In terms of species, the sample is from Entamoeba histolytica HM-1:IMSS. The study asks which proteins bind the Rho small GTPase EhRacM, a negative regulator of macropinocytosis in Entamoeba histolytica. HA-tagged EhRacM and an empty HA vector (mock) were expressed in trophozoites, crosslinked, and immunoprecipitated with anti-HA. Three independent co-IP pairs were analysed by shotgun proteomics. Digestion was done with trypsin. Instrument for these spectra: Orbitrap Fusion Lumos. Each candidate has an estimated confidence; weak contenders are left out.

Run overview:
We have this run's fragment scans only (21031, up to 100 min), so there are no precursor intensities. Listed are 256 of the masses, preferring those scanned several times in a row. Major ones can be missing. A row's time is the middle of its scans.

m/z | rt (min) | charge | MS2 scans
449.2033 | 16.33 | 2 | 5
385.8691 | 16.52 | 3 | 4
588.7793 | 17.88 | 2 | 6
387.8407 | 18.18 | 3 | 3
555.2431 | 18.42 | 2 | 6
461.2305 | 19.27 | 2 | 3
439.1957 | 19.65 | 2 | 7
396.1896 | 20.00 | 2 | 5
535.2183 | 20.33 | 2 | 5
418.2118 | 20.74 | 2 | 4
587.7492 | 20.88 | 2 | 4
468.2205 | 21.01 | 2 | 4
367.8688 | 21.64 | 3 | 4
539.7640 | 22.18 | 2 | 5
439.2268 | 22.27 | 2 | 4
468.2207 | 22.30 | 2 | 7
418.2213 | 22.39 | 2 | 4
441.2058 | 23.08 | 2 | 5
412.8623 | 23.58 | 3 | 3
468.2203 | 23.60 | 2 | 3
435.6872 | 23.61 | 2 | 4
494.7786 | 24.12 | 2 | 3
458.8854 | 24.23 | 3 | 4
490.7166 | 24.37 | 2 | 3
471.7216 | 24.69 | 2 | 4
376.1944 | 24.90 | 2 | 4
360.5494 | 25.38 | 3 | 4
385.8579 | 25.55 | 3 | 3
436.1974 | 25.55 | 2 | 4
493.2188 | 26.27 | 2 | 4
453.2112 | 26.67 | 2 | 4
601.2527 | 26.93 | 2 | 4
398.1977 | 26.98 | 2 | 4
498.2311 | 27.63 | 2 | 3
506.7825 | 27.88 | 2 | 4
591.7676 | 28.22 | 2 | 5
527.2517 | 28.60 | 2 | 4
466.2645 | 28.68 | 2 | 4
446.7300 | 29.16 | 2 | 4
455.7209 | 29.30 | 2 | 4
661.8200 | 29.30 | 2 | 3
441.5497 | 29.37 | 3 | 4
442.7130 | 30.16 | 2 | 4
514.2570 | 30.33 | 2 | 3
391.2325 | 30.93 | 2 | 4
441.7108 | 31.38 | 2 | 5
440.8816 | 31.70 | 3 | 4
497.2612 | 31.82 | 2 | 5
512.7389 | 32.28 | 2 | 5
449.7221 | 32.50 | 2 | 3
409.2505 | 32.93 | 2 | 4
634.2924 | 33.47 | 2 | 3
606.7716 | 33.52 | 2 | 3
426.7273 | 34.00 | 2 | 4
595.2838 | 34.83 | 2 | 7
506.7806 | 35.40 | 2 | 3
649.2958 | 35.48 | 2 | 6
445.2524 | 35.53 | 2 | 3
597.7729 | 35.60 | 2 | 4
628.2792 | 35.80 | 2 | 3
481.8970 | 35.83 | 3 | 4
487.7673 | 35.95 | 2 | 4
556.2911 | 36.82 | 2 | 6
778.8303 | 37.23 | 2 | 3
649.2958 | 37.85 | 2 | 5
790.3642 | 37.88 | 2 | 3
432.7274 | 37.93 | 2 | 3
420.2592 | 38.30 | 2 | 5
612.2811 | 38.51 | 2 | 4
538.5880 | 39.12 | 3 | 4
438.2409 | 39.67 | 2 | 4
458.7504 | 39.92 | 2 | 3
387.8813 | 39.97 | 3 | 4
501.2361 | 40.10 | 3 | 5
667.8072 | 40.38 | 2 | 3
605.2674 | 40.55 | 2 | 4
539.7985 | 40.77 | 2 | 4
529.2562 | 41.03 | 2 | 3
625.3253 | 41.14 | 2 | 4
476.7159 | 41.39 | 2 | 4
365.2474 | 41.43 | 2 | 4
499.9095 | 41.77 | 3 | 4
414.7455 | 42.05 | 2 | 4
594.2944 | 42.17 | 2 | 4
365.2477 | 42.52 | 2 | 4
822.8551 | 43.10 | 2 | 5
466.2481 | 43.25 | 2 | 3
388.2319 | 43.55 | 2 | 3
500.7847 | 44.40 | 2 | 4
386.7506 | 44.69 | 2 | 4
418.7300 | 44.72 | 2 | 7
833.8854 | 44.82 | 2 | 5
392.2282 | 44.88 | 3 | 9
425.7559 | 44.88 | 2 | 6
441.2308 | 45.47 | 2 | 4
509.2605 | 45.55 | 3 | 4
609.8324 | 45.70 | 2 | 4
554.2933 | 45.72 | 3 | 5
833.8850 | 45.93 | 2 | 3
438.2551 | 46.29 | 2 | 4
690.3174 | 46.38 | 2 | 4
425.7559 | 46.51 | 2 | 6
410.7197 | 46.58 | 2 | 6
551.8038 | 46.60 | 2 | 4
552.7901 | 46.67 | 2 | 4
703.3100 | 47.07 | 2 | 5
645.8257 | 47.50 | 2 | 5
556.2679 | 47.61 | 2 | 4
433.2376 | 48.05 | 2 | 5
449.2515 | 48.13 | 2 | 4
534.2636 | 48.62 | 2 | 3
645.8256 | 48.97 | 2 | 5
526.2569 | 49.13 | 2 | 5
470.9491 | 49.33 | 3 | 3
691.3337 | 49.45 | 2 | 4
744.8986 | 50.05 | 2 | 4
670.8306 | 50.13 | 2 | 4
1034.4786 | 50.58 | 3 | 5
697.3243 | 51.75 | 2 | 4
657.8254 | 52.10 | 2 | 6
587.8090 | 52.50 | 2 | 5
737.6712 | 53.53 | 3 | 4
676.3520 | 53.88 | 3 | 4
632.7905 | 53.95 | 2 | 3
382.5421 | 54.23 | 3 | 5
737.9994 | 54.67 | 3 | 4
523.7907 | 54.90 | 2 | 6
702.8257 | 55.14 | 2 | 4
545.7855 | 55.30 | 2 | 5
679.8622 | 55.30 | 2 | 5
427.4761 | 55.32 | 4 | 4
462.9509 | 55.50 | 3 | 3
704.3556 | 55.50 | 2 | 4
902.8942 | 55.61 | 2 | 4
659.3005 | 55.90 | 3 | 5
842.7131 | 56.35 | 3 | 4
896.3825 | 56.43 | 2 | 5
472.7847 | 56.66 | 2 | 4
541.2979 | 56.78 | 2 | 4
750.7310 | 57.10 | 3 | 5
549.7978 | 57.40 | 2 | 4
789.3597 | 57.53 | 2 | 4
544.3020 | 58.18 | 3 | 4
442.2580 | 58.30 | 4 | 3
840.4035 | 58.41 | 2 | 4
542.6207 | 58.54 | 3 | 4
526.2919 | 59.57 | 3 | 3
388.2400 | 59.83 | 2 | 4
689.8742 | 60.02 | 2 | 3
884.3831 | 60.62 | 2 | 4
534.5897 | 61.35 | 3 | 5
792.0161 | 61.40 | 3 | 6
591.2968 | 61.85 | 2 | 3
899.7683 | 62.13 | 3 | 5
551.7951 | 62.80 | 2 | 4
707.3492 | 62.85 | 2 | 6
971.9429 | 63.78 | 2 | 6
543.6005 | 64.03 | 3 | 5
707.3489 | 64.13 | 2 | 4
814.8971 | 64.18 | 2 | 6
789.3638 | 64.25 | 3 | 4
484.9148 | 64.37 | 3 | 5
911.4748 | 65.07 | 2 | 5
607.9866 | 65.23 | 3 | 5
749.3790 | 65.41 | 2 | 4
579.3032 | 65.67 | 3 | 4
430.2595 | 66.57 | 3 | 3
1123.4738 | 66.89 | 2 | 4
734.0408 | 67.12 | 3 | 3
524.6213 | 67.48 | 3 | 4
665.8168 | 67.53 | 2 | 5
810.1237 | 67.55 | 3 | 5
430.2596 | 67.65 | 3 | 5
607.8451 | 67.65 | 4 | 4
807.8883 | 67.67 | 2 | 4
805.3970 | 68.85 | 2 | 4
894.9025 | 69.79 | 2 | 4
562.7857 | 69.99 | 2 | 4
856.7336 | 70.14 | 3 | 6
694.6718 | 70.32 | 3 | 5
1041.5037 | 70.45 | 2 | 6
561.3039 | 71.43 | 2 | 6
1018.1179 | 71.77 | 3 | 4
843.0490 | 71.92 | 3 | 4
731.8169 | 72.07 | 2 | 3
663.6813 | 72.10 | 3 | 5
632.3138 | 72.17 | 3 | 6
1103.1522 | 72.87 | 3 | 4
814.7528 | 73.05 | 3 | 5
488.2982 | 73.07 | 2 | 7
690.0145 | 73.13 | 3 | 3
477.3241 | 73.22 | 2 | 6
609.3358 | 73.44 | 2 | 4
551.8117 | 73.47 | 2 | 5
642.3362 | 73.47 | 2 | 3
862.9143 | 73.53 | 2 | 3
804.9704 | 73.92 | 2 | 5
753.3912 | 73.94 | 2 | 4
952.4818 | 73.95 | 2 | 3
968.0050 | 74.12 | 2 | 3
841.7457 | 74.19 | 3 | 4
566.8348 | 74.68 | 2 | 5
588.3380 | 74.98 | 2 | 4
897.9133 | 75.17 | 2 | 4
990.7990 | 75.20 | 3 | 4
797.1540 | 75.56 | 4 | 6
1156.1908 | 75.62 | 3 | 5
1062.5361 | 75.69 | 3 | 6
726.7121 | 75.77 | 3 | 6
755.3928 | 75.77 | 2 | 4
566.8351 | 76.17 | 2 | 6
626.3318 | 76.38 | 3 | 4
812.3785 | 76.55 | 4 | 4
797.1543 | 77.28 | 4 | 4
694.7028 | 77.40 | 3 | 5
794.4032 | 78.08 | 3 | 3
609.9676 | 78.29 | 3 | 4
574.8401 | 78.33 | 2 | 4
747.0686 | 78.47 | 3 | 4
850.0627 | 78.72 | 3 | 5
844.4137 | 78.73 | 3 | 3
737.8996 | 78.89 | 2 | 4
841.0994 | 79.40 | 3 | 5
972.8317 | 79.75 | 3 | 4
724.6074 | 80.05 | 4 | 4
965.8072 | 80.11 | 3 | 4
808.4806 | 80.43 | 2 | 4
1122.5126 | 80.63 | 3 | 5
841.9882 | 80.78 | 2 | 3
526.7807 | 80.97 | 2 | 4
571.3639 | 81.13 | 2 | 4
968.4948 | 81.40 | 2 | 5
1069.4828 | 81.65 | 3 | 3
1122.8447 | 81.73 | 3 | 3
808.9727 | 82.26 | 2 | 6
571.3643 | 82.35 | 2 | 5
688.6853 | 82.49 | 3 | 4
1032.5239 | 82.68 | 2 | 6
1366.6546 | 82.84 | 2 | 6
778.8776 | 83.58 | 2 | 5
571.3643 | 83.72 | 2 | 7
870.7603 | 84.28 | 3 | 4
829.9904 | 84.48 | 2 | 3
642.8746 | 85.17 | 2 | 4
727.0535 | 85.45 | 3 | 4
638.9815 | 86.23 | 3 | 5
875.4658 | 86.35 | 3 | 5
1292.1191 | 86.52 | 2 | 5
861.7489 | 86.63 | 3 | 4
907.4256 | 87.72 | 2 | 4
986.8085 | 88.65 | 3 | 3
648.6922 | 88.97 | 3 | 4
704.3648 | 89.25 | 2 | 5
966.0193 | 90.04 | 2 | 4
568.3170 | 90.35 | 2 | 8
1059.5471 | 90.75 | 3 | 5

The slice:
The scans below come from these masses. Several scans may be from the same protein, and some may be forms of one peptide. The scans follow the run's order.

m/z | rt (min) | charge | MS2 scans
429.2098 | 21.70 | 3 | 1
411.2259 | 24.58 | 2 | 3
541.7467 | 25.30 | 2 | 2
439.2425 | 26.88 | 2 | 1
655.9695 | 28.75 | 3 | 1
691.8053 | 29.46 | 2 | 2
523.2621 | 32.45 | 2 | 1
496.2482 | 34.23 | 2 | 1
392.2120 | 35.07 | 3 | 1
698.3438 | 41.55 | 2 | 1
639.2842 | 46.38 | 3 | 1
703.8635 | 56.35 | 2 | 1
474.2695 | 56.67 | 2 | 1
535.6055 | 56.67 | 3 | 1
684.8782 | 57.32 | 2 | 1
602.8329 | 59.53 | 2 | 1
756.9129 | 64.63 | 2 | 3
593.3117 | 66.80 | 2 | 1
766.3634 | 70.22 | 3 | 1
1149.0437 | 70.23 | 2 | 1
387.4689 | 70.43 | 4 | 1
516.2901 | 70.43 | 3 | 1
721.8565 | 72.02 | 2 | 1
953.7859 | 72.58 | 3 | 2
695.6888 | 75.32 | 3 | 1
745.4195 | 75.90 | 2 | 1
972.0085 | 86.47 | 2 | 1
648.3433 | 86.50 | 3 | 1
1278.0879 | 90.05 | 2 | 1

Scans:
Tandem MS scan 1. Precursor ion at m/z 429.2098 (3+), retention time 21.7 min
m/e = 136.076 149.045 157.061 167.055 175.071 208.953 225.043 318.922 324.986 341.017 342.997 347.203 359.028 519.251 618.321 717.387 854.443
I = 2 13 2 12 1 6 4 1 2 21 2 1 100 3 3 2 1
Candidate peptides:
#1 SDTQHVVGDTAR [90%]
Assigned peaks: {"y(3)": 347.203, "y(5)": 519.251, "y(6)": 618.321, "y(7)": 717.387, "y(8)": 854.443, "a(2)": 175.071}

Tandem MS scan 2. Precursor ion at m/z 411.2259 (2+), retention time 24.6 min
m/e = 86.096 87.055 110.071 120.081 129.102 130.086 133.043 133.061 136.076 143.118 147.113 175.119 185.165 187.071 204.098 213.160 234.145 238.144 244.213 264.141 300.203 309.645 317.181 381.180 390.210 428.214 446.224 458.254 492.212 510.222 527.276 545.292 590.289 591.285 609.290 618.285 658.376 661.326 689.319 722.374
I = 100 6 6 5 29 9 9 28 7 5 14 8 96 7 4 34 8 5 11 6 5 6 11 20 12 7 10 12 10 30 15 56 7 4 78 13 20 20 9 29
Candidate peptides:
#1 VLVEM[Oxidation]SK [99%]
Assigned peaks: {"y(1)": 147.113, "y(2)": 234.145, "y(3)": 381.180, "y(4)": 510.222, "y(5)": 609.290, "y(6)": 722.374, "b(2)": 213.160, "y(1)-H2O": 129.102, "y(1)-NH3": 130.086, "y(3)-CH4SO": 317.181, "y(4)-CH4SO": 446.224, "y(4)-H2O": 492.212, "y(5)-CH4SO": 545.292, "y(5)-H2O": 591.285, "y(6)-CH4SO": 658.376, "a(2)": 185.165, "Imm-L/I": 86.096}

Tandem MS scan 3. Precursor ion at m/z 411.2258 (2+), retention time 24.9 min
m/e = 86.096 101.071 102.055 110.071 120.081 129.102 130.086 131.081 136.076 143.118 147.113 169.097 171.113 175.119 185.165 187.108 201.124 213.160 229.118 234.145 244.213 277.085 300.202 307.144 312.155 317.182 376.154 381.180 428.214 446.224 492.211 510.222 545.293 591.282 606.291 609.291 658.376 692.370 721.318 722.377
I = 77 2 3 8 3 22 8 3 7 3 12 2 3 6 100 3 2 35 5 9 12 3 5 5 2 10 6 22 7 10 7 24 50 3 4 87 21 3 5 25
Same precursor as scan 2 and at about the same time. The peaks in common include that scan's b(2), y(1), y(2), y(3), y(4), y(5) and y(6).
Candidate peptides:
#1 VLVEM[Oxidation]SK [99%]
Assigned peaks: {"y(1)": 147.113, "y(2)": 234.145, "y(3)": 381.180, "y(4)": 510.222, "y(5)": 609.291, "y(6)": 722.377, "b(2)": 213.160, "y(1)-H2O": 129.102, "y(1)-NH3": 130.086, "y(3)-CH4SO": 317.182, "y(4)-CH4SO": 446.224, "y(4)-H2O": 492.211, "y(5)-CH4SO": 545.293, "y(5)-H2O": 591.282, "y(6)-CH4SO": 658.376, "a(2)": 185.165, "int. VE-CO": 201.124, "int. VE": 229.118, "int. EM[Oxidation]": 277.085, "int. VEM[Oxidation]": 376.154, "Imm-L/I": 86.096, "Imm-E": 102.055}

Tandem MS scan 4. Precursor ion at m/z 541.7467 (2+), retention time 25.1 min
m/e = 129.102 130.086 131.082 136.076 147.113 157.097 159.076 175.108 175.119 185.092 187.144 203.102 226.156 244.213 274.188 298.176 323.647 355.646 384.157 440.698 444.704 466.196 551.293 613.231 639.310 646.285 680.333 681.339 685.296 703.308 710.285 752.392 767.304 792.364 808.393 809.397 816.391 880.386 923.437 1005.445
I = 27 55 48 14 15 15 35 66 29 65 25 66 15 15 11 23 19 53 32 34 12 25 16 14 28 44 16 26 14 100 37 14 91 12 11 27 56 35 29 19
Candidate peptides:
#1 TTLGPM[Oxidation]GM[Oxidation]DK [99%]
Assigned peaks: {"y(1)": 147.113, "y(4)": 466.196, "y(5)": 613.231, "y(6)": 710.285, "y(6) 2+": 355.646, "y(7)": 767.304, "y(7) 2+": 384.157, "y(8)": 880.386, "y(8) 2+": 440.698, "b(2)": 203.102, "y(1)-H2O": 129.102, "y(1)-NH3": 130.086, "y(6)-CH4SO": 646.285, "y(6)-CH4SO 2+": 323.647, "y(7)-CH4SO": 703.308, "y(8)-CH4SO": 816.391, "b(2)-H2O": 185.092, "b(3)-H2O": 298.176, "a(2)": 175.108}

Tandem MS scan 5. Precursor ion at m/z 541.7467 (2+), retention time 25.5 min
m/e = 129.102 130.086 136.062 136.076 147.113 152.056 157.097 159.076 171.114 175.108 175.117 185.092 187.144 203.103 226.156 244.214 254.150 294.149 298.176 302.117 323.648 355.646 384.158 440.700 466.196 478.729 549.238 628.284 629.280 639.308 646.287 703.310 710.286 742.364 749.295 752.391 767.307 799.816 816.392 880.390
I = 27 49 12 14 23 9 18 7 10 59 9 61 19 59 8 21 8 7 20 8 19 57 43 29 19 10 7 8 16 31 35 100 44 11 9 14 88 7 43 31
The same precursor as scan 4 and at about the same time. The peaks in common include that scan's y(1), y(4), y(6), y(6) 2+, y(7), y(7) 2+, y(8) and y(8) 2+.
Candidate peptides:
#1 TTLGPM[Oxidation]GM[Oxidation]DK [99%]
Assigned peaks: {"y(1)": 147.113, "y(4)": 466.196, "y(6)": 710.286, "y(6) 2+": 355.646, "y(7)": 767.307, "y(7) 2+": 384.158, "y(8)": 880.390, "y(8) 2+": 440.700, "b(2)": 203.103, "y(1)-H2O": 129.102, "y(1)-NH3": 130.086, "y(5)-CH4SO": 549.238, "y(6)-CH4SO": 646.287, "y(6)-CH4SO 2+": 323.648, "y(7)-CH4SO": 703.310, "y(7)-H2O": 749.295, "y(8)-CH4SO": 816.392, "b(2)-H2O": 185.092, "b(3)-H2O": 298.176, "a(2)": 175.108, "int. LG": 171.114, "int. GPM[Oxidation]": 302.117}

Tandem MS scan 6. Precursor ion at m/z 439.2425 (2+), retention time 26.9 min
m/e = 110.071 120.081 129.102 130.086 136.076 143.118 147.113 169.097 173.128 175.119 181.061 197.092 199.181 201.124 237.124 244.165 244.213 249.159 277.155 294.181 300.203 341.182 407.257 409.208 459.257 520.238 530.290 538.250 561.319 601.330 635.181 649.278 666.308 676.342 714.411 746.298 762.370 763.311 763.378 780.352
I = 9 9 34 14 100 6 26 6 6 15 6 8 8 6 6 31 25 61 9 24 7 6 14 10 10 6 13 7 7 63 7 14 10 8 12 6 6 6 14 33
Candidate peptides:
#1 YLAATNPK [99%]
Assigned peaks: {"y(1)": 147.113, "y(2)": 244.165, "y(4)": 459.257, "y(5)": 530.290, "y(6)": 601.330, "y(7)": 714.411, "b(2)": 277.155, "y(1)-H2O": 129.102, "y(1)-NH3": 130.086, "y(3)-NH3": 341.182, "a(2)": 249.159, "Imm-Y": 136.076}
Probably mixed in: VNQEDFK, 2+, precursor 440.21. Ions: y(2) 294.181, y(3) 409.208, y(4) 538.250, y(5) 666.308, y(6) 780.352

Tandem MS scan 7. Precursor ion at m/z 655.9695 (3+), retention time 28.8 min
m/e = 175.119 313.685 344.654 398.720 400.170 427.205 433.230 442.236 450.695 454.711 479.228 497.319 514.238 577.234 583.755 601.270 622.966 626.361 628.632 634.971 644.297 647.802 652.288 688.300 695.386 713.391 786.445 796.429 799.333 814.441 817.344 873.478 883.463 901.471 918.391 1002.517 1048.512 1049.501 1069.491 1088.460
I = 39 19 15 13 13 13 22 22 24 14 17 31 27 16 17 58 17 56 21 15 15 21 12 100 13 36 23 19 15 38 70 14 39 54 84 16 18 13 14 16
Candidate peptides:
#1 RINIESTSM[Oxidation]TESSSHDR [99%]
Assigned peaks: {"y(1)": 175.119, "y(3)": 427.205, "y(4)": 514.238, "y(5)": 601.270, "y(6)": 688.300, "y(6) 2+": 344.654, "y(7)": 817.344, "y(8)": 918.391, "b(4)": 497.319, "b(5)": 626.361, "b(5) 2+": 313.685, "b(6)": 713.391, "b(7)": 814.441, "b(8)": 901.471, "b(9)": 1048.512, "y(7)-H2O": 799.333, "y(7)-H2O 2+": 400.170, "y(8)-H2O 2+": 450.695, "y(10)-CH4SO": 1088.460, "b(6)-H2O": 695.386, "b(7)-H2O": 796.429, "b(7)-H2O 2+": 398.720, "b(8)-H2O": 883.463, "b(8)-H2O 2+": 442.236, "a(7)": 786.445, "a(8)": 873.478}

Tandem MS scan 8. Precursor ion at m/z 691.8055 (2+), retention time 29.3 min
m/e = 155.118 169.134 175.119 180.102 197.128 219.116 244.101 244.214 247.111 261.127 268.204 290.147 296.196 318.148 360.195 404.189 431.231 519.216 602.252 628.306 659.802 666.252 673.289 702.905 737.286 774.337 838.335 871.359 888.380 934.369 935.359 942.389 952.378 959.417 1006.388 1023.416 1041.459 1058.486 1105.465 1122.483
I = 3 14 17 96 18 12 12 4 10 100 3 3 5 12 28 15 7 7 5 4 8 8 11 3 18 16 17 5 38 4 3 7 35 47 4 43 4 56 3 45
Candidate peptides:
#1 IM[Oxidation]VANTAM[Oxidation]DNDR [99%]
Assigned peaks: {"y(1)": 175.119, "y(2)": 290.147, "y(3)": 404.189, "y(4)": 519.216, "y(5)": 666.252, "y(6)": 737.286, "y(7)": 838.335, "y(8)": 952.378, "y(9)": 1023.416, "y(10)": 1122.483, "b(2)": 261.127, "b(3)": 360.195, "b(4)": 431.231, "y(5)-CH4SO": 602.252, "y(6)-CH4SO": 673.289, "y(7)-CH4SO": 774.337, "y(8)-CH4SO": 888.380, "y(8)-H2O": 934.369, "y(8)-NH3": 935.359, "y(9)-CH4SO": 959.417, "y(9)-NH3": 1006.388, "y(10)-CH4SO": 1058.486, "y(10)-NH3": 1105.465, "b(2)-CH4SO": 197.128, "b(3)-CH4SO": 296.196, "b(6)-H2O": 628.306, "precursor-CH4SO 2+": 659.802, "int. M[Oxidation]V-CO": 219.116, "int. M[Oxidation]V": 247.111, "int. M[Oxidation]VA": 318.148}

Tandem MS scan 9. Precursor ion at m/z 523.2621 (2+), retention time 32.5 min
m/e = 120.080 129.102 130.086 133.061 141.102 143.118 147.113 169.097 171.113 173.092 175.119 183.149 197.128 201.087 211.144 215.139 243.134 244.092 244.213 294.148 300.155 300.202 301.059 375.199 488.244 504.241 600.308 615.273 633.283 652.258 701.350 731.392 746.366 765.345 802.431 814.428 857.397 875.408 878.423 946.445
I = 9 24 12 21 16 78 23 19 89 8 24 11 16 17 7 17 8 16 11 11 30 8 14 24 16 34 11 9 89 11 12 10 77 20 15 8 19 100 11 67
Candidate peptides:
#1 VAEIEEAER [99%]
Assigned peaks: {"y(1)": 175.119, "y(3)": 375.199, "y(4)": 504.241, "y(5)": 633.283, "y(6)": 746.366, "y(7)": 875.408, "y(8)": 946.445, "b(2)": 171.113, "b(3)": 300.155, "y(5)-H2O": 615.273, "y(7)-H2O": 857.397, "a(2)": 143.118, "int. AE-CO": 173.092, "int. AE": 201.087, "int. EI-CO": 215.139, "int. EI": 243.134}

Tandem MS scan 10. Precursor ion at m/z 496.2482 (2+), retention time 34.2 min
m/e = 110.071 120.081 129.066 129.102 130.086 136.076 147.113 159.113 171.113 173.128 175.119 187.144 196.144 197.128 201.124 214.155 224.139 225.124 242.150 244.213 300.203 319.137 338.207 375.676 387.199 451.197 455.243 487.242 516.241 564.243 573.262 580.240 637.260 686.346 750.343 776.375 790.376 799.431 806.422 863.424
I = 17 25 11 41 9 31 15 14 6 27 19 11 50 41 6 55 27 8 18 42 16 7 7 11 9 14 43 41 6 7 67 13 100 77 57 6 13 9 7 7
Candidate peptides:
#1 QLLGEM[Oxidation]ER [99%]
Assigned peaks: {"y(1)": 175.119, "y(3)": 451.197, "y(4)": 580.240, "y(5)": 637.260, "y(5) 2+": 319.137, "y(6)": 750.343, "y(6) 2+": 375.676, "y(7)": 863.424, "b(2)": 242.150, "y(3)-CH4SO": 387.199, "y(4)-CH4SO": 516.241, "y(5)-CH4SO": 573.262, "y(6)-CH4SO": 686.346, "y(7)-CH4SO": 799.431, "b(2)-H2O": 224.139, "b(2)-NH3": 225.124, "b(3)-NH3": 338.207, "a(2)": 214.155, "precursor-H2O 2+": 487.242}

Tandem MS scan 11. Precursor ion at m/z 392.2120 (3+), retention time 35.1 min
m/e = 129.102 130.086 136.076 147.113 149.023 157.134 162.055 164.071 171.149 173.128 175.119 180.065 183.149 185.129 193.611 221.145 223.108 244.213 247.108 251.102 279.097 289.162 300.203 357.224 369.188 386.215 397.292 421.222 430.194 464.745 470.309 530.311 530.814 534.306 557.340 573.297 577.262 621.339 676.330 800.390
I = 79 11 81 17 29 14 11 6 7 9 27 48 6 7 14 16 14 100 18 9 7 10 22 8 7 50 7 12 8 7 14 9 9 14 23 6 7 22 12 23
Candidate peptides:
#1 VFKGEDLPNR [99%]
Assigned peaks: {"y(1)": 175.119, "y(2)": 289.162, "y(3)": 386.215, "y(3) 2+": 193.611, "y(7)": 800.390, "y(8) 2+": 464.745, "b(6)": 676.330, "y(3)-NH3": 369.188, "b(3)-H2O": 357.224}

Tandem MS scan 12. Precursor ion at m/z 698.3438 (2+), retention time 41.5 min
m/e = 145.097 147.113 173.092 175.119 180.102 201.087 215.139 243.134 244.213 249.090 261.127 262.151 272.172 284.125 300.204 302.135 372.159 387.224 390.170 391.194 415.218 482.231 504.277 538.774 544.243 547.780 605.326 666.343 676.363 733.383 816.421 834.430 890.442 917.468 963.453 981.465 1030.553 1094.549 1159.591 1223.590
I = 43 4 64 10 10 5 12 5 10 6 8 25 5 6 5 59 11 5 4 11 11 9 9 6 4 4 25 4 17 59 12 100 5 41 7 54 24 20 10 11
Candidate peptides:
#1 TAELM[Oxidation]TGATLESR [99%]
Assigned peaks: {"y(1)": 175.119, "y(2)": 262.151, "y(3)": 391.194, "y(4)": 504.277, "y(5)": 605.326, "y(6)": 676.363, "y(7)": 733.383, "y(8)": 834.430, "y(9)": 981.465, "y(10)": 1094.549, "y(10) 2+": 547.780, "y(11)": 1223.590, "b(2)": 173.092, "b(3)": 302.135, "b(4)": 415.218, "y(8)-H2O": 816.421, "y(9)-CH4SO": 917.468, "y(9)-H2O": 963.453, "y(9)-H2O 2+": 482.231, "y(10)-CH4SO": 1030.553, "y(10)-H2O 2+": 538.774, "y(11)-CH4SO": 1159.591, "b(3)-H2O": 284.125, "b(5)-H2O": 544.243, "a(2)": 145.097, "a(4)": 387.224, "precursor-CH4SO 2+": 666.343, "int. AE": 201.087, "int. TL": 215.139, "int. EL": 243.134, "int. M[Oxidation]T": 249.090, "int. LM[Oxidation]": 261.127, "int. ELM[Oxidation]-H2O": 372.159, "int. ELM[Oxidation]": 390.170}

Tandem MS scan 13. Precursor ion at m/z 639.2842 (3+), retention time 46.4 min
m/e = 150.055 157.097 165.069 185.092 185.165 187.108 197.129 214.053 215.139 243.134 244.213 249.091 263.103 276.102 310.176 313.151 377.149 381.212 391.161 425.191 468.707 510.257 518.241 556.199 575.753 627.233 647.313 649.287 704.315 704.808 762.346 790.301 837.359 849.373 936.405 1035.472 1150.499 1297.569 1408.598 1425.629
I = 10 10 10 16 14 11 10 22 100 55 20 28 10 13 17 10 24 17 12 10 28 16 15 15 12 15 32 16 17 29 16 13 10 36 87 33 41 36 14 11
Candidate peptides:
#1 LETM[Oxidation]QFDVSSDHEAYK [99%]
Assigned peaks: {"y(2)": 310.176, "y(3)": 381.212, "y(4)": 510.257, "y(5)": 647.313, "y(6)": 762.346, "y(7)": 849.373, "y(7) 2+": 425.191, "y(8)": 936.405, "y(8) 2+": 468.707, "y(9)": 1035.472, "y(9) 2+": 518.241, "y(10)": 1150.499, "y(10) 2+": 575.753, "y(11)": 1297.569, "y(11) 2+": 649.287, "y(12)": 1425.629, "y(14) 2+": 837.359, "b(2)": 243.134, "y(12)-NH3": 1408.598, "y(12)-H2O 2+": 704.315, "y(12)-NH3 2+": 704.808, "a(2)": 215.139, "int. VS": 187.108, "int. TM[Oxidation]": 249.091, "int. FD": 263.103, "int. M[Oxidation]Q": 276.102, "int. TM[Oxidation]Q": 377.149, "int. QFD": 391.161}

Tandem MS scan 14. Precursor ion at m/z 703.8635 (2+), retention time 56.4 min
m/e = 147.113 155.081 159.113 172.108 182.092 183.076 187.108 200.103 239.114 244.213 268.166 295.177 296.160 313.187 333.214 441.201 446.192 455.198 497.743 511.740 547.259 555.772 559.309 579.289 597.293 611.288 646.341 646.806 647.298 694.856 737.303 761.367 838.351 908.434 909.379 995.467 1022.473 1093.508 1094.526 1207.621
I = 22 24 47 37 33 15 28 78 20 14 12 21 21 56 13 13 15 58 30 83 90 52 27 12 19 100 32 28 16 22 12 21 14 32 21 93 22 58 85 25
Candidate peptides:
#1 QAIVSFDSPESVK [99%]
Assigned peaks: {"y(1)": 147.113, "y(3)": 333.214, "y(5)": 559.309, "y(6)": 646.341, "y(7)": 761.367, "y(8)": 908.434, "y(9)": 995.467, "y(10)": 1094.526, "y(11)": 1207.621, "b(2)": 200.103, "b(3)": 313.187, "b(2)-H2O": 182.092, "b(2)-NH3": 183.076, "b(3)-H2O": 295.177, "b(3)-NH3": 296.160, "a(2)": 172.108, "precursor-H2O 2+": 694.856, "int. VS-CO": 159.113, "int. VS": 187.108}

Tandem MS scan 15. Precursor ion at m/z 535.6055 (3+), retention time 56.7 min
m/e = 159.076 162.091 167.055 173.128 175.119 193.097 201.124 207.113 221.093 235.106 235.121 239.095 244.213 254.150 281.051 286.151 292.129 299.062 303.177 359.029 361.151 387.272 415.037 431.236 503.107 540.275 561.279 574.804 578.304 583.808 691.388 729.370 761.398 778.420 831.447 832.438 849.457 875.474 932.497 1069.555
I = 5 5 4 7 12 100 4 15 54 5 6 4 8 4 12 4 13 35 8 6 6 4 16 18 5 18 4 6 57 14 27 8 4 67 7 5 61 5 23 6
Candidate peptides:
#1 FSGFPHGGAC[Carbamidomethyl]TVVLR [99%]
Assigned peaks: {"y(1)": 175.119, "y(3)": 387.272, "y(8)": 875.474, "y(9)": 932.497, "y(10)": 1069.555, "y(11) 2+": 583.808, "y(14) 2+": 729.370, "b(2)": 235.106, "b(3)": 292.129, "y(11)-H2O 2+": 574.804, "a(2)": 207.113}
Probably mixed in: GYASLFQQR, 2+, precursor 535.28. Ions: b(2) 221.093, y(2) 303.177, y(3) 431.236, y(4) 578.304, y(5) 691.388, y(6) 778.420, y(7) 849.457

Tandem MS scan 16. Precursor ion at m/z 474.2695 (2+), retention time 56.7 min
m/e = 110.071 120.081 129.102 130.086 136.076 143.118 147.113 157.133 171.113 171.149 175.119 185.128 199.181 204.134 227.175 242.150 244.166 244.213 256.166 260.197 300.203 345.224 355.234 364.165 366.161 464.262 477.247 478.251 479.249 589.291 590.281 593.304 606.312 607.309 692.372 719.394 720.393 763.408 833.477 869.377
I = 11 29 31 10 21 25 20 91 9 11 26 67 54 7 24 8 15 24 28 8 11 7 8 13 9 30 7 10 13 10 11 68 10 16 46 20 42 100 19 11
Candidate peptides:
#1 ALAVEAFAR [99%]
Assigned peaks: {"y(1)": 175.119, "y(4)": 464.262, "y(5)": 593.304, "y(6)": 692.372, "y(7)": 763.408, "b(2)": 185.128, "b(3)": 256.166, "b(4)": 355.234, "a(2)": 157.133, "int. AV-CO": 143.118, "int. AV": 171.113, "Imm-F": 120.081}

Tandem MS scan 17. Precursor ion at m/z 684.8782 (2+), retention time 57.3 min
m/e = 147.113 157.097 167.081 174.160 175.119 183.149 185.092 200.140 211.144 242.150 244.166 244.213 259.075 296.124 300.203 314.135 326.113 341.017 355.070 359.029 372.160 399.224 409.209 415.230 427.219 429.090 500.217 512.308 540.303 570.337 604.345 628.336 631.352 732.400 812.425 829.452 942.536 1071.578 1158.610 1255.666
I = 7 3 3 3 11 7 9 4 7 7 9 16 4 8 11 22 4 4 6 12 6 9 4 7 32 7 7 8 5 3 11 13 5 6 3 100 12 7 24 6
Candidate peptides:
#1 IPSELPTGLTQGR [99%]
Assigned peaks: {"y(1)": 175.119, "y(6)": 631.352, "y(7)": 732.400, "y(8)": 829.452, "y(8) 2+": 415.230, "y(9)": 942.536, "y(10)": 1071.578, "y(11)": 1158.610, "y(12)": 1255.666, "y(12) 2+": 628.336, "b(2)": 211.144, "b(4)": 427.219, "b(5)": 540.303, "y(8)-NH3": 812.425, "b(4)-H2O": 409.209, "a(2)": 183.149, "a(4)": 399.224, "a(5)": 512.308, "int. PS-CO": 157.097, "int. PS-H2O": 167.081, "int. PS": 185.092, "int. PSE-H2O": 296.124, "int. PSE": 314.135}

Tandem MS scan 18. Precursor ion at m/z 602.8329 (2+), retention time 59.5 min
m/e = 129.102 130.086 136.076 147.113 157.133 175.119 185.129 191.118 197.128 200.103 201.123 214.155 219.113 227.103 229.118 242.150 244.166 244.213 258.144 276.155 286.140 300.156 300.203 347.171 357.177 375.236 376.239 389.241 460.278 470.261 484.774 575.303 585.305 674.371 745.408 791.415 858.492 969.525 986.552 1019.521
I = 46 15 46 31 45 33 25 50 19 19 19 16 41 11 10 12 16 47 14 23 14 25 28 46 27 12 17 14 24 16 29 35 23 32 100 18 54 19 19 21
Candidate peptides:
#1 FAQIAVDAIEK [99%]
Assigned peaks: {"y(1)": 147.113, "y(2)": 276.155, "y(3)": 389.241, "y(4)": 460.278, "y(5)": 575.303, "y(6)": 674.371, "y(7)": 745.408, "y(8)": 858.492, "y(9)": 986.552, "b(2)": 219.113, "b(3)": 347.171, "y(1)-H2O": 129.102, "y(1)-NH3": 130.086, "y(2)-H2O": 258.144, "y(9)-NH3": 969.525, "y(9)-H2O 2+": 484.774, "a(2)": 191.118, "int. IA-CO": 157.133, "int. IA": 185.129, "int. AQ": 200.103, "int. QI-CO": 214.155, "int. QI": 242.150, "int. AVD": 286.140, "int. DAI": 300.156, "int. AVDA": 357.177}

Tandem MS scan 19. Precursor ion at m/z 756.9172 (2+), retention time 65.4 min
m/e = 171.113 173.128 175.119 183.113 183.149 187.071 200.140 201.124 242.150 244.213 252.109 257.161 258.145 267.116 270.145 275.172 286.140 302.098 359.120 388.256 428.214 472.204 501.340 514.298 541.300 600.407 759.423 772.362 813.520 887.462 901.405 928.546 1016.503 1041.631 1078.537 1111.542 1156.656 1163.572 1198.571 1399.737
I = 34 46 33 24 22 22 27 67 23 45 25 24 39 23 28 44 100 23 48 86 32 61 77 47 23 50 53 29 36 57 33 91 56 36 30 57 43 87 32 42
Candidate peptides:
#1 IGDADIDNVVILQK [99%]
Assigned peaks: {"y(2)": 275.172, "y(3)": 388.256, "y(4)": 501.340, "y(5)": 600.407, "y(7)": 813.520, "y(8)": 928.546, "y(9)": 1041.631, "y(10)": 1156.656, "y(13)": 1399.737, "b(2)": 171.113, "b(3)": 286.140, "b(5)": 472.204, "y(2)-H2O": 257.161, "a(3)": 258.145, "int. DA": 187.071, "int. LQ": 242.150, "int. DAD": 302.098, "int. GDAD": 359.120, "int. DNVV": 428.214}
Probably mixed in: LSISPLEGYYQGGK, 2+, precursor 756.39. Ions: b(2) 201.124, y(7) 772.362, y(8) 901.405, y(10) 1111.542, y(11) 1198.571

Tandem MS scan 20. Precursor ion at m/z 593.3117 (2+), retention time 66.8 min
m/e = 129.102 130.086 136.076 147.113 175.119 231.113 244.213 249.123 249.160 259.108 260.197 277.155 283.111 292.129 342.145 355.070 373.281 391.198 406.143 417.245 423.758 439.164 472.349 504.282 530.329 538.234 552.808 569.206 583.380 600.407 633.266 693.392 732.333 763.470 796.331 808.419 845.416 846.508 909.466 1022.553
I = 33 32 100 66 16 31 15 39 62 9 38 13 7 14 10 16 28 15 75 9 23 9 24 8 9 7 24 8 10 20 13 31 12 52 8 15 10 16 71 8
Candidate peptides:
#1 YLTDYLIER [99%]
Assigned peaks: {"y(1)": 175.119, "y(3)": 417.245, "y(4)": 530.329, "y(5)": 693.392, "y(6)": 808.419, "y(7)": 909.466, "y(8)": 1022.553, "b(2)": 277.155, "a(2)": 249.160, "Imm-Y": 136.076}
Probably mixed in: EFM[Oxidation]YQVLLK, 2+, precursor 593.81. Ions: y(1) 147.113, y(2) 260.197, y(3) 373.281, y(4) 472.349, y(5) 600.407, y(6) 763.470

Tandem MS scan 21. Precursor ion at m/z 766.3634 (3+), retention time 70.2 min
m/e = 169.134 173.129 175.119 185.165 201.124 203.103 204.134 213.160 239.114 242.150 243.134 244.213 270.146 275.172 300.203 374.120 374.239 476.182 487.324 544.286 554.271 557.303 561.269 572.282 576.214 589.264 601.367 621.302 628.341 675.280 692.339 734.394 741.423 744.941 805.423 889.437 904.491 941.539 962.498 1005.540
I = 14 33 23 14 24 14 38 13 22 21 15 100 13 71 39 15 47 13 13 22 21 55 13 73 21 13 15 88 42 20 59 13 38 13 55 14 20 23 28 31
Candidate peptides:
#1 TTDEEVGDGTTSVTVLAGELM[Oxidation]R [90%]
Assigned peaks: {"y(1)": 175.119, "y(5)": 621.302, "y(6)": 692.339, "y(7)": 805.423, "y(8)": 904.491, "y(9)": 1005.540, "b(2)": 203.103, "b(5)": 576.214, "b(6)": 675.280, "y(5)-CH4SO": 557.303, "y(6)-CH4SO": 628.341, "y(7)-CH4SO": 741.423, "y(9)-CH4SO": 941.539, "int. LAG": 242.150, "int. DEE": 374.120}

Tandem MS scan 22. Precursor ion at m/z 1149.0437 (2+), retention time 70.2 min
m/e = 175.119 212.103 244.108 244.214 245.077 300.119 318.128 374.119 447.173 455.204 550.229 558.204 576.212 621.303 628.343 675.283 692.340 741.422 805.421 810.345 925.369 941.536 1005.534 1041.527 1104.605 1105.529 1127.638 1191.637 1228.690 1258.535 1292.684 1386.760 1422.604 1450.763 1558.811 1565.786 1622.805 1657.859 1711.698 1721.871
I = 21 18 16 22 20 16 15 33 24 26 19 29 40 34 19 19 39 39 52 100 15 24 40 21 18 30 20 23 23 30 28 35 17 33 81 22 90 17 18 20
Same neutral mass as scan 21, at another charge and at about the same time. Shared peaks include scan 21's b(5), b(6), y(1), y(5), y(6), y(7) and y(9).
Candidate peptides:
#1 TTDEEVGDGTTSVTVLAGELM[Oxidation]R [99%]
Assigned peaks: {"y(1)": 175.119, "y(5)": 621.303, "y(6)": 692.340, "y(7)": 805.421, "y(9)": 1005.534, "y(10)": 1104.605, "y(11)": 1191.637, "y(12)": 1292.684, "y(14)": 1450.763, "y(15)": 1565.786, "y(16)": 1622.805, "y(17)": 1721.871, "b(3)": 318.128, "b(4)": 447.173, "b(5)": 576.212, "b(6)": 675.283, "y(6)-CH4SO": 628.343, "y(7)-CH4SO": 741.422, "y(9)-CH4SO": 941.536, "y(11)-CH4SO": 1127.638, "y(12)-CH4SO": 1228.690, "y(14)-CH4SO": 1386.760, "y(16)-CH4SO": 1558.811, "b(3)-H2O": 300.119, "b(5)-H2O": 558.204, "int. DE": 245.077, "int. DEE": 374.119}

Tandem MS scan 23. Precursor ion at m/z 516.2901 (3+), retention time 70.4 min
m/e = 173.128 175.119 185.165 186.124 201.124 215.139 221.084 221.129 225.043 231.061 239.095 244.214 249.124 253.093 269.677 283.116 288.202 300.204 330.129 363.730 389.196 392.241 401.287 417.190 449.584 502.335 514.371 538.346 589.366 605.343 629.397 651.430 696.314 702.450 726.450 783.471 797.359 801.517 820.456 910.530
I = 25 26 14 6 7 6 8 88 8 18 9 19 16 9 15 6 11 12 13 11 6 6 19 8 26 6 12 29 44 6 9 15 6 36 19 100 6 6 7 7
Candidate peptides:
#1 SLHDALC[Carbamidomethyl]VLHIIR [99%]
Assigned peaks: {"y(1)": 175.119, "y(2)": 288.202, "y(3)": 401.287, "y(4)": 538.346, "y(4) 2+": 269.677, "y(5)": 651.430, "y(7)": 910.530, "y(10) 2+": 605.343, "y(11) 3+": 449.584, "b(2)": 201.124, "b(7)": 797.359, "a(2)": 173.128}

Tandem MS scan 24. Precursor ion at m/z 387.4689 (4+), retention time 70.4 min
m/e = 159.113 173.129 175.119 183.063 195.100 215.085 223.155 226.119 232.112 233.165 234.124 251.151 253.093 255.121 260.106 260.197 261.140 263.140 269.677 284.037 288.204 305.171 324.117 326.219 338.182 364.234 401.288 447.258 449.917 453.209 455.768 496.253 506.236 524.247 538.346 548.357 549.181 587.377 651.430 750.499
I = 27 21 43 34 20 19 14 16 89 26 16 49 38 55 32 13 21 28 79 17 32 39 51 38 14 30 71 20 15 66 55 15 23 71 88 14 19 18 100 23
The same neutral mass as scan 23, at another charge and at about the same time. Shared peaks include scan 23's y(1), y(2), y(3), y(4), y(4) 2+ and y(5).
Candidate peptides:
#1 SLHDALC[Carbamidomethyl]VLHIIR [99%]
Assigned peaks: {"y(1)": 175.119, "y(2)": 288.204, "y(3)": 401.288, "y(4)": 538.346, "y(4) 2+": 269.677, "y(5)": 651.430, "y(5) 2+": 326.219, "y(6)": 750.499, "y(7) 2+": 455.768, "b(3)": 338.182, "b(4)": 453.209, "b(5)": 524.247, "y(7)-NH3 2+": 447.258, "b(5)-H2O": 506.236, "b(9)-H2O 2+": 496.253, "a(2)": 173.129, "int. LH-CO": 223.155, "int. C[Carbamidomethyl]V-CO": 232.112, "int. LH": 251.151, "int. HD": 253.093, "int. C[Carbamidomethyl]V": 260.106, "int. LHI": 364.234}

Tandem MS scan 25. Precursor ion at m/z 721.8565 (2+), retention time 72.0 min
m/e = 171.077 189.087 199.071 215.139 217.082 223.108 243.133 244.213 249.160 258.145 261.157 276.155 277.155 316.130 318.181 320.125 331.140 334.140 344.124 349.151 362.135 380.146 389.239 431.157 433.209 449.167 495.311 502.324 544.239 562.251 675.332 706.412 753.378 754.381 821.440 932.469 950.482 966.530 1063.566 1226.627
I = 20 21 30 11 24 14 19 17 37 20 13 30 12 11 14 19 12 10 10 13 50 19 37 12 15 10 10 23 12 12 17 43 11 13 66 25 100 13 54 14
Candidate peptides:
#1 ESYLEDGFLLEK [99%]
Assigned peaks: {"y(2)": 276.155, "y(3)": 389.239, "y(4)": 502.324, "y(6)": 706.412, "y(7)": 821.440, "y(8)": 950.482, "y(9)": 1063.566, "y(10)": 1226.627, "b(2)": 217.082, "b(3)": 380.146, "y(2)-H2O": 258.145, "y(8)-H2O": 932.469, "b(2)-H2O": 199.071, "b(3)-H2O": 362.135, "a(2)": 189.087, "int. LE-CO": 215.139, "int. LE": 243.133, "int. YL-CO": 249.160, "int. YL": 277.155, "int. GFL": 318.181, "int. DGF": 320.125, "int. DGFL": 433.209, "int. EDGF": 449.167}

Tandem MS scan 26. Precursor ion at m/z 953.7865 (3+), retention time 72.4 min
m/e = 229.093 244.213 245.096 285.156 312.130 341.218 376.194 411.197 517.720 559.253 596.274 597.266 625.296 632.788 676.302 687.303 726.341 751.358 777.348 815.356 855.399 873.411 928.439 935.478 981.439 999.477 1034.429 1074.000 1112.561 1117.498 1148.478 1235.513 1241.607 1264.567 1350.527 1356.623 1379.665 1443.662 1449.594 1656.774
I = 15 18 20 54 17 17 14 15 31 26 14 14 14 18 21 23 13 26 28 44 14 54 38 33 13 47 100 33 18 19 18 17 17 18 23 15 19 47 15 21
Candidate peptides:
#1 NAVNNTVSGFAQNVSDEIAIQNNM[Oxidation]HR [90%]
Assigned peaks: {"y(5)": 687.303, "y(6)": 815.356, "y(7)": 928.439, "y(8)": 999.477, "y(9)": 1112.561, "y(10)": 1241.607, "y(11)": 1356.623, "y(12)": 1443.662, "y(14)": 1656.774, "y(19) 2+": 1074.000, "b(3)": 285.156, "y(6)-CH4SO": 751.358, "y(8)-CH4SO": 935.478, "y(12)-CH4SO": 1379.665, "b(6)-H2O": 596.274, "b(6)-NH3": 597.266}
Probably mixed in: TGSEHITFPM[Oxidation]FFVDSNPC[Carbamidomethyl]TGQDNSR, 3+, precursor 954.08. Ions: y(3) 376.194, b(6) 625.296, y(6) 676.302, b(7) 726.341, y(7) 777.348, b(8) 873.411, y(9) 1034.429, b(10) 1117.498, y(10) 1148.478, b(11) 1264.567, y(12) 1350.527, y(13) 1449.594

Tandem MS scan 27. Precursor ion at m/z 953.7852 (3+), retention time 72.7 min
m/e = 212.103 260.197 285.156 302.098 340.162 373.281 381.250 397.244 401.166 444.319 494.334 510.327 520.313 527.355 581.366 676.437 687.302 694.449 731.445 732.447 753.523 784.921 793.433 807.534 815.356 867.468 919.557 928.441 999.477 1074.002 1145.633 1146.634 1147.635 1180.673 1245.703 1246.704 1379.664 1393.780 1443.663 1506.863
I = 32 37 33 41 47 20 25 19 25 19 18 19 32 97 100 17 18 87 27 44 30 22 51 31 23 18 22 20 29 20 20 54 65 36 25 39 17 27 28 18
The same precursor as scan 26 and at about the same time. Shared peaks include scan 26's b(3), y(5), y(6), y(7), y(8), y(12) and y(19) 2+.
Candidate peptides:
#1 NAVNNTVSGFAQNVSDEIAIQNNM[Oxidation]HR [90%]
Assigned peaks: {"y(5)": 687.302, "y(6)": 815.356, "y(7)": 928.441, "y(8)": 999.477, "y(12)": 1443.663, "y(19) 2+": 1074.002, "b(3)": 285.156, "y(12)-CH4SO": 1379.664}

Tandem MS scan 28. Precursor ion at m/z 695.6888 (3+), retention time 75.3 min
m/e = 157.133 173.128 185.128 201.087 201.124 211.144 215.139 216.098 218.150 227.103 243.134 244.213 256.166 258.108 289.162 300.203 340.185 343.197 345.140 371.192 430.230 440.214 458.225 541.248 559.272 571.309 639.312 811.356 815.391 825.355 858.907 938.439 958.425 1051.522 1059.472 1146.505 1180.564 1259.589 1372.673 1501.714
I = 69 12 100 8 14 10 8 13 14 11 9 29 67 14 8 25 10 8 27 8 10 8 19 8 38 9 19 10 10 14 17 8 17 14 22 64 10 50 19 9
Candidate peptides:
#1 IAALSGAEILSTFDHPDEAK [99%]
Assigned peaks: {"y(2)": 218.150, "y(5)": 559.272, "y(7)": 811.356, "y(8)": 958.425, "y(9)": 1059.472, "y(10)": 1146.505, "y(11)": 1259.589, "y(12)": 1372.673, "y(13)": 1501.714, "y(15) 2+": 815.391, "y(16) 2+": 858.907, "b(2)": 185.128, "b(3)": 256.166, "y(2)-NH3": 201.124, "a(2)": 157.133, "int. AE": 201.087, "int. EI-CO": 215.139, "int. SGA": 216.098, "int. EI": 243.134, "int. GAE": 258.108, "int. AALS": 343.197, "int. SGAE": 345.140, "int. GAEI": 371.192}

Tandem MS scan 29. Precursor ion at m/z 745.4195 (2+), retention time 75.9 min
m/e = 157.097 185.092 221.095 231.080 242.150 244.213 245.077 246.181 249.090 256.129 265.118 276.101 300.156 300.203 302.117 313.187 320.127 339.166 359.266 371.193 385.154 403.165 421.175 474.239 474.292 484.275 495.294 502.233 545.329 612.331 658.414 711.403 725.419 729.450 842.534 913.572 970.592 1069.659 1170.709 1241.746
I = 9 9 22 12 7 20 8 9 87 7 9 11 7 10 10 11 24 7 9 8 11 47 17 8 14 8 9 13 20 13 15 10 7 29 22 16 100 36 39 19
Candidate peptides:
#1 M[Oxidation]TATVGAIAIADLVK [99%]
Assigned peaks: {"y(2)": 246.181, "y(3)": 359.266, "y(4)": 474.292, "y(5)": 545.329, "y(6)": 658.414, "y(7)": 729.450, "y(8)": 842.534, "y(9)": 913.572, "y(10)": 970.592, "y(11)": 1069.659, "y(12)": 1170.709, "y(13)": 1241.746, "b(2)": 249.090, "b(3)": 320.127, "b(4)": 421.175, "b(2)-CH4SO": 185.092, "b(2)-H2O": 231.080, "b(3)-CH4SO": 256.129, "b(3)-H2O": 302.117, "b(4)-H2O": 403.165, "b(5)-H2O": 502.233, "a(2)": 221.095, "int. VG": 157.097, "int. GAI": 242.150, "int. IAD": 300.156, "int. GAIA": 313.187, "int. AIAD": 371.193}

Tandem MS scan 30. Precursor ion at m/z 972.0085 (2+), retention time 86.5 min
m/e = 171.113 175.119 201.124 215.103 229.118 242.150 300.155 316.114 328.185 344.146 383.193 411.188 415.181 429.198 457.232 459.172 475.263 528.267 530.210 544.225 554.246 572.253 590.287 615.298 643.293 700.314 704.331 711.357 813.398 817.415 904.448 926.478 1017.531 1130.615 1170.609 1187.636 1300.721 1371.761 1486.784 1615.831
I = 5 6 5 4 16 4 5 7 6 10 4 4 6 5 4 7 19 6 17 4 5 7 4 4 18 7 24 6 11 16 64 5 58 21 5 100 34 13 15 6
Candidate peptides:
#1 IDVEDALGLLSINDSNVR [99%]
Assigned peaks: {"y(1)": 175.119, "y(4)": 475.263, "y(5)": 590.287, "y(6)": 704.331, "y(7)": 817.415, "y(8)": 904.448, "y(9)": 1017.531, "y(10)": 1130.615, "y(11)": 1187.636, "y(12)": 1300.721, "y(13)": 1371.761, "y(14)": 1486.784, "y(15)": 1615.831, "b(2)": 229.118, "b(3)": 328.185, "b(4)": 457.232, "b(5)": 572.253, "b(6)": 643.293, "b(8)": 813.398, "b(9)": 926.478, "y(11)-NH3": 1170.609, "b(5)-H2O": 554.246, "a(2)": 201.124, "a(6)": 615.298, "int. LG": 171.113, "int. DV": 215.103, "int. ALG": 242.150, "int. DAL": 300.155, "int. EDA": 316.114, "int. DVE": 344.146, "int. VEDA": 415.181, "int. EDAL": 429.198, "int. DVED": 459.172}

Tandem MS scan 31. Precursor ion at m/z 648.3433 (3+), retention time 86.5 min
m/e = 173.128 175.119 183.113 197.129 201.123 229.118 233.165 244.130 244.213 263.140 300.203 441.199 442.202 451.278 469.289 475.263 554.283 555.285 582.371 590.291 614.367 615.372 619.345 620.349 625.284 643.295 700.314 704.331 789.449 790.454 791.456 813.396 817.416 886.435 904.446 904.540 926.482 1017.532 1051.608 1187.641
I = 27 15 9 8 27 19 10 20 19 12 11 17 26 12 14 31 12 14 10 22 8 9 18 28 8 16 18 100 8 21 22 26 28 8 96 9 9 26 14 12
The same neutral mass as scan 30, in a different charge state and at about the same time. Shared peaks include scan 30's y(1), y(4), y(5), y(6), y(7), y(8), y(9) and y(11).
Candidate peptides:
#1 IDVEDALGLLSINDSNVR [99%]
Assigned peaks: {"y(1)": 175.119, "y(4)": 475.263, "y(5)": 590.291, "y(6)": 704.331, "y(7)": 817.416, "y(8)": 904.446, "y(9)": 1017.532, "y(11)": 1187.641, "b(2)": 229.118, "b(6)": 643.295, "b(8)": 813.396, "b(9)": 926.482, "y(8)-H2O": 886.435, "b(6)-H2O": 625.284, "a(2)": 201.123}

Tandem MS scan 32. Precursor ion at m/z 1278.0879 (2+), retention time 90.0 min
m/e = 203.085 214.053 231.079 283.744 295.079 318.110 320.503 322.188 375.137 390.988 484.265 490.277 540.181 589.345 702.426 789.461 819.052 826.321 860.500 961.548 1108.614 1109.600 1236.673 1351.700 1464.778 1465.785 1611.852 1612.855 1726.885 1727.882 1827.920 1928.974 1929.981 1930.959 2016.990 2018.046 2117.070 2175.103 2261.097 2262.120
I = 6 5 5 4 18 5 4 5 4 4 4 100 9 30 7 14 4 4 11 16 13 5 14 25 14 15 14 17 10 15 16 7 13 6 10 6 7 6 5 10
Candidate peptides:
#1 M[Oxidation]M[Oxidation]SGTSTTDFLDQFTASIVPAFR [90%]
Assigned peaks: {"y(2)": 322.188, "y(4)": 490.277, "y(5)": 589.345, "y(6)": 702.426, "y(7)": 789.461, "y(8)": 860.500, "y(9)": 961.548, "y(10)": 1108.614, "y(11)": 1236.673, "y(12)": 1351.700, "y(13)": 1464.778, "y(14)": 1611.852, "y(15)": 1726.885, "y(16)": 1827.920, "y(17)": 1928.974, "y(19)": 2117.070, "y(21)": 2261.097, "b(2)": 295.079, "b(5)": 540.181, "b(2)-CH4SO": 231.079, "b(3)-CH4SO": 318.110, "y(13) isotope": 1465.785, "y(14) isotope": 1612.855, "y(15) isotope": 1727.882, "y(17) isotope": 1929.981}

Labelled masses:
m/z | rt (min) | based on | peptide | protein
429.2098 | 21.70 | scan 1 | SDTQHVVGDTAR | CCT-beta (C4LVH2)
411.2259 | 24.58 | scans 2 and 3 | VLVEM[Oxidation]SK | CCT-beta (C4LVH2)
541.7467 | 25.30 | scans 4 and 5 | TTLGPM[Oxidation]GM[Oxidation]DK | CCT-beta (C4LVH2)
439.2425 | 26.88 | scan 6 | YLAATNPK | phosphatidylinositol 3-kinase (C4LWG8)
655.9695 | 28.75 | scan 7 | RINIESTSM[Oxidation]TESSSHDR | RNA-binding protein, putative (C4M3D4)
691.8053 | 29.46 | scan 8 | IM[Oxidation]VANTAM[Oxidation]DNDR | CCT-beta (C4LVH2)
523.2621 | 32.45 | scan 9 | VAEIEEAER | CCT-beta (C4LVH2)
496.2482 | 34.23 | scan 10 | QLLGEM[Oxidation]ER | CCT-beta (C4LVH2)
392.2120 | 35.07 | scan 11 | VFKGEDLPNR | RNA-binding protein, putative (C4M3D4)
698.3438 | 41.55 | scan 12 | TAELM[Oxidation]TGATLESR | RNA-binding protein, putative (C4M3D4)
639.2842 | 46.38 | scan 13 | LETM[Oxidation]QFDVSSDHEAYK | CCT-beta (C4LVH2)
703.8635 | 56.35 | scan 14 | QAIVSFDSPESVK | RNA-binding protein, putative (C4M3D4)
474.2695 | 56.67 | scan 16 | ALAVEAFAR | CCT-beta (C4LVH2)
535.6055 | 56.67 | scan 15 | FSGFPHGGAC[Carbamidomethyl]TVVLR | CCT-beta (C4LVH2)
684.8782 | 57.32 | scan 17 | IPSELPTGLTQGR | phosphatidylinositol 3-kinase (C4LWG8)
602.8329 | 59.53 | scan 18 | FAQIAVDAIEK | CCT-beta (C4LVH2)
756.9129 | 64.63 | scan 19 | IGDADIDNVVILQK | CCT-beta (C4LVH2)
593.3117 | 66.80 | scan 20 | YLTDYLIER | phosphatidylinositol 3-kinase (C4LWG8)
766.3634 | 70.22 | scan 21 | TTDEEVGDGTTSVTVLAGELM[Oxidation]R | CCT-beta (C4LVH2)
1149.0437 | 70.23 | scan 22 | TTDEEVGDGTTSVTVLAGELM[Oxidation]R | CCT-beta (C4LVH2)
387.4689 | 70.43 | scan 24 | SLHDALC[Carbamidomethyl]VLHIIR | CCT-beta (C4LVH2)
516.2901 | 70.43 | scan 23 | SLHDALC[Carbamidomethyl]VLHIIR | CCT-beta (C4LVH2)
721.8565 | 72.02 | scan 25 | ESYLEDGFLLEK | CCT-beta (C4LVH2)
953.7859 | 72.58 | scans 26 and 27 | NAVNNTVSGFAQNVSDEIAIQNNM[Oxidation]HR | RNA-binding protein, putative (C4M3D4)
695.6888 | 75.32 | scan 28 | IAALSGAEILSTFDHPDEAK | CCT-beta (C4LVH2)
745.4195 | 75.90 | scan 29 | M[Oxidation]TATVGAIAIADLVK | CCT-beta (C4LVH2)
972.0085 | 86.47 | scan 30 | IDVEDALGLLSINDSNVR | phosphatidylinositol 3-kinase (C4LWG8)
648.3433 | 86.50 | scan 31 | IDVEDALGLLSINDSNVR | phosphatidylinositol 3-kinase (C4LWG8)
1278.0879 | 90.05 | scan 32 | M[Oxidation]M[Oxidation]SGTSTTDFLDQFTASIVPAFR | phosphatidylinositol 3-kinase (C4LWG8)

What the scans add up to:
- Scans 1, 2, 3, 4, 5, 8, 9, 10, 13, 15, 16, 18, 19, 21, 22, 23, 24, 25, 28 and 29: 16 peptides of CCT-beta (EHI_103270, C4LVH2). These scans cover residues 16-52, 85-113, 143-158, 181-205, 212-223, 238-249, 265-273, 324-343, 363-377, 382-402 and 434-442 of its 533 residues.
- Scans 6, 17, 20, 30, 31 and 32: 5 peptides of phosphatidylinositol 3-kinase (EHI_096560, C4LWG8). These scans cover residues 191-213, 245-257, 335-342, 373-390 and 428-436 of its 849 residues.
- Scans 7, 11, 12, 14, 26 and 27: 5 peptides of RNA-binding protein, putative (EHI_053170, C4M3D4). These scans cover residues 48-100 and 236-261 of its 337 residues.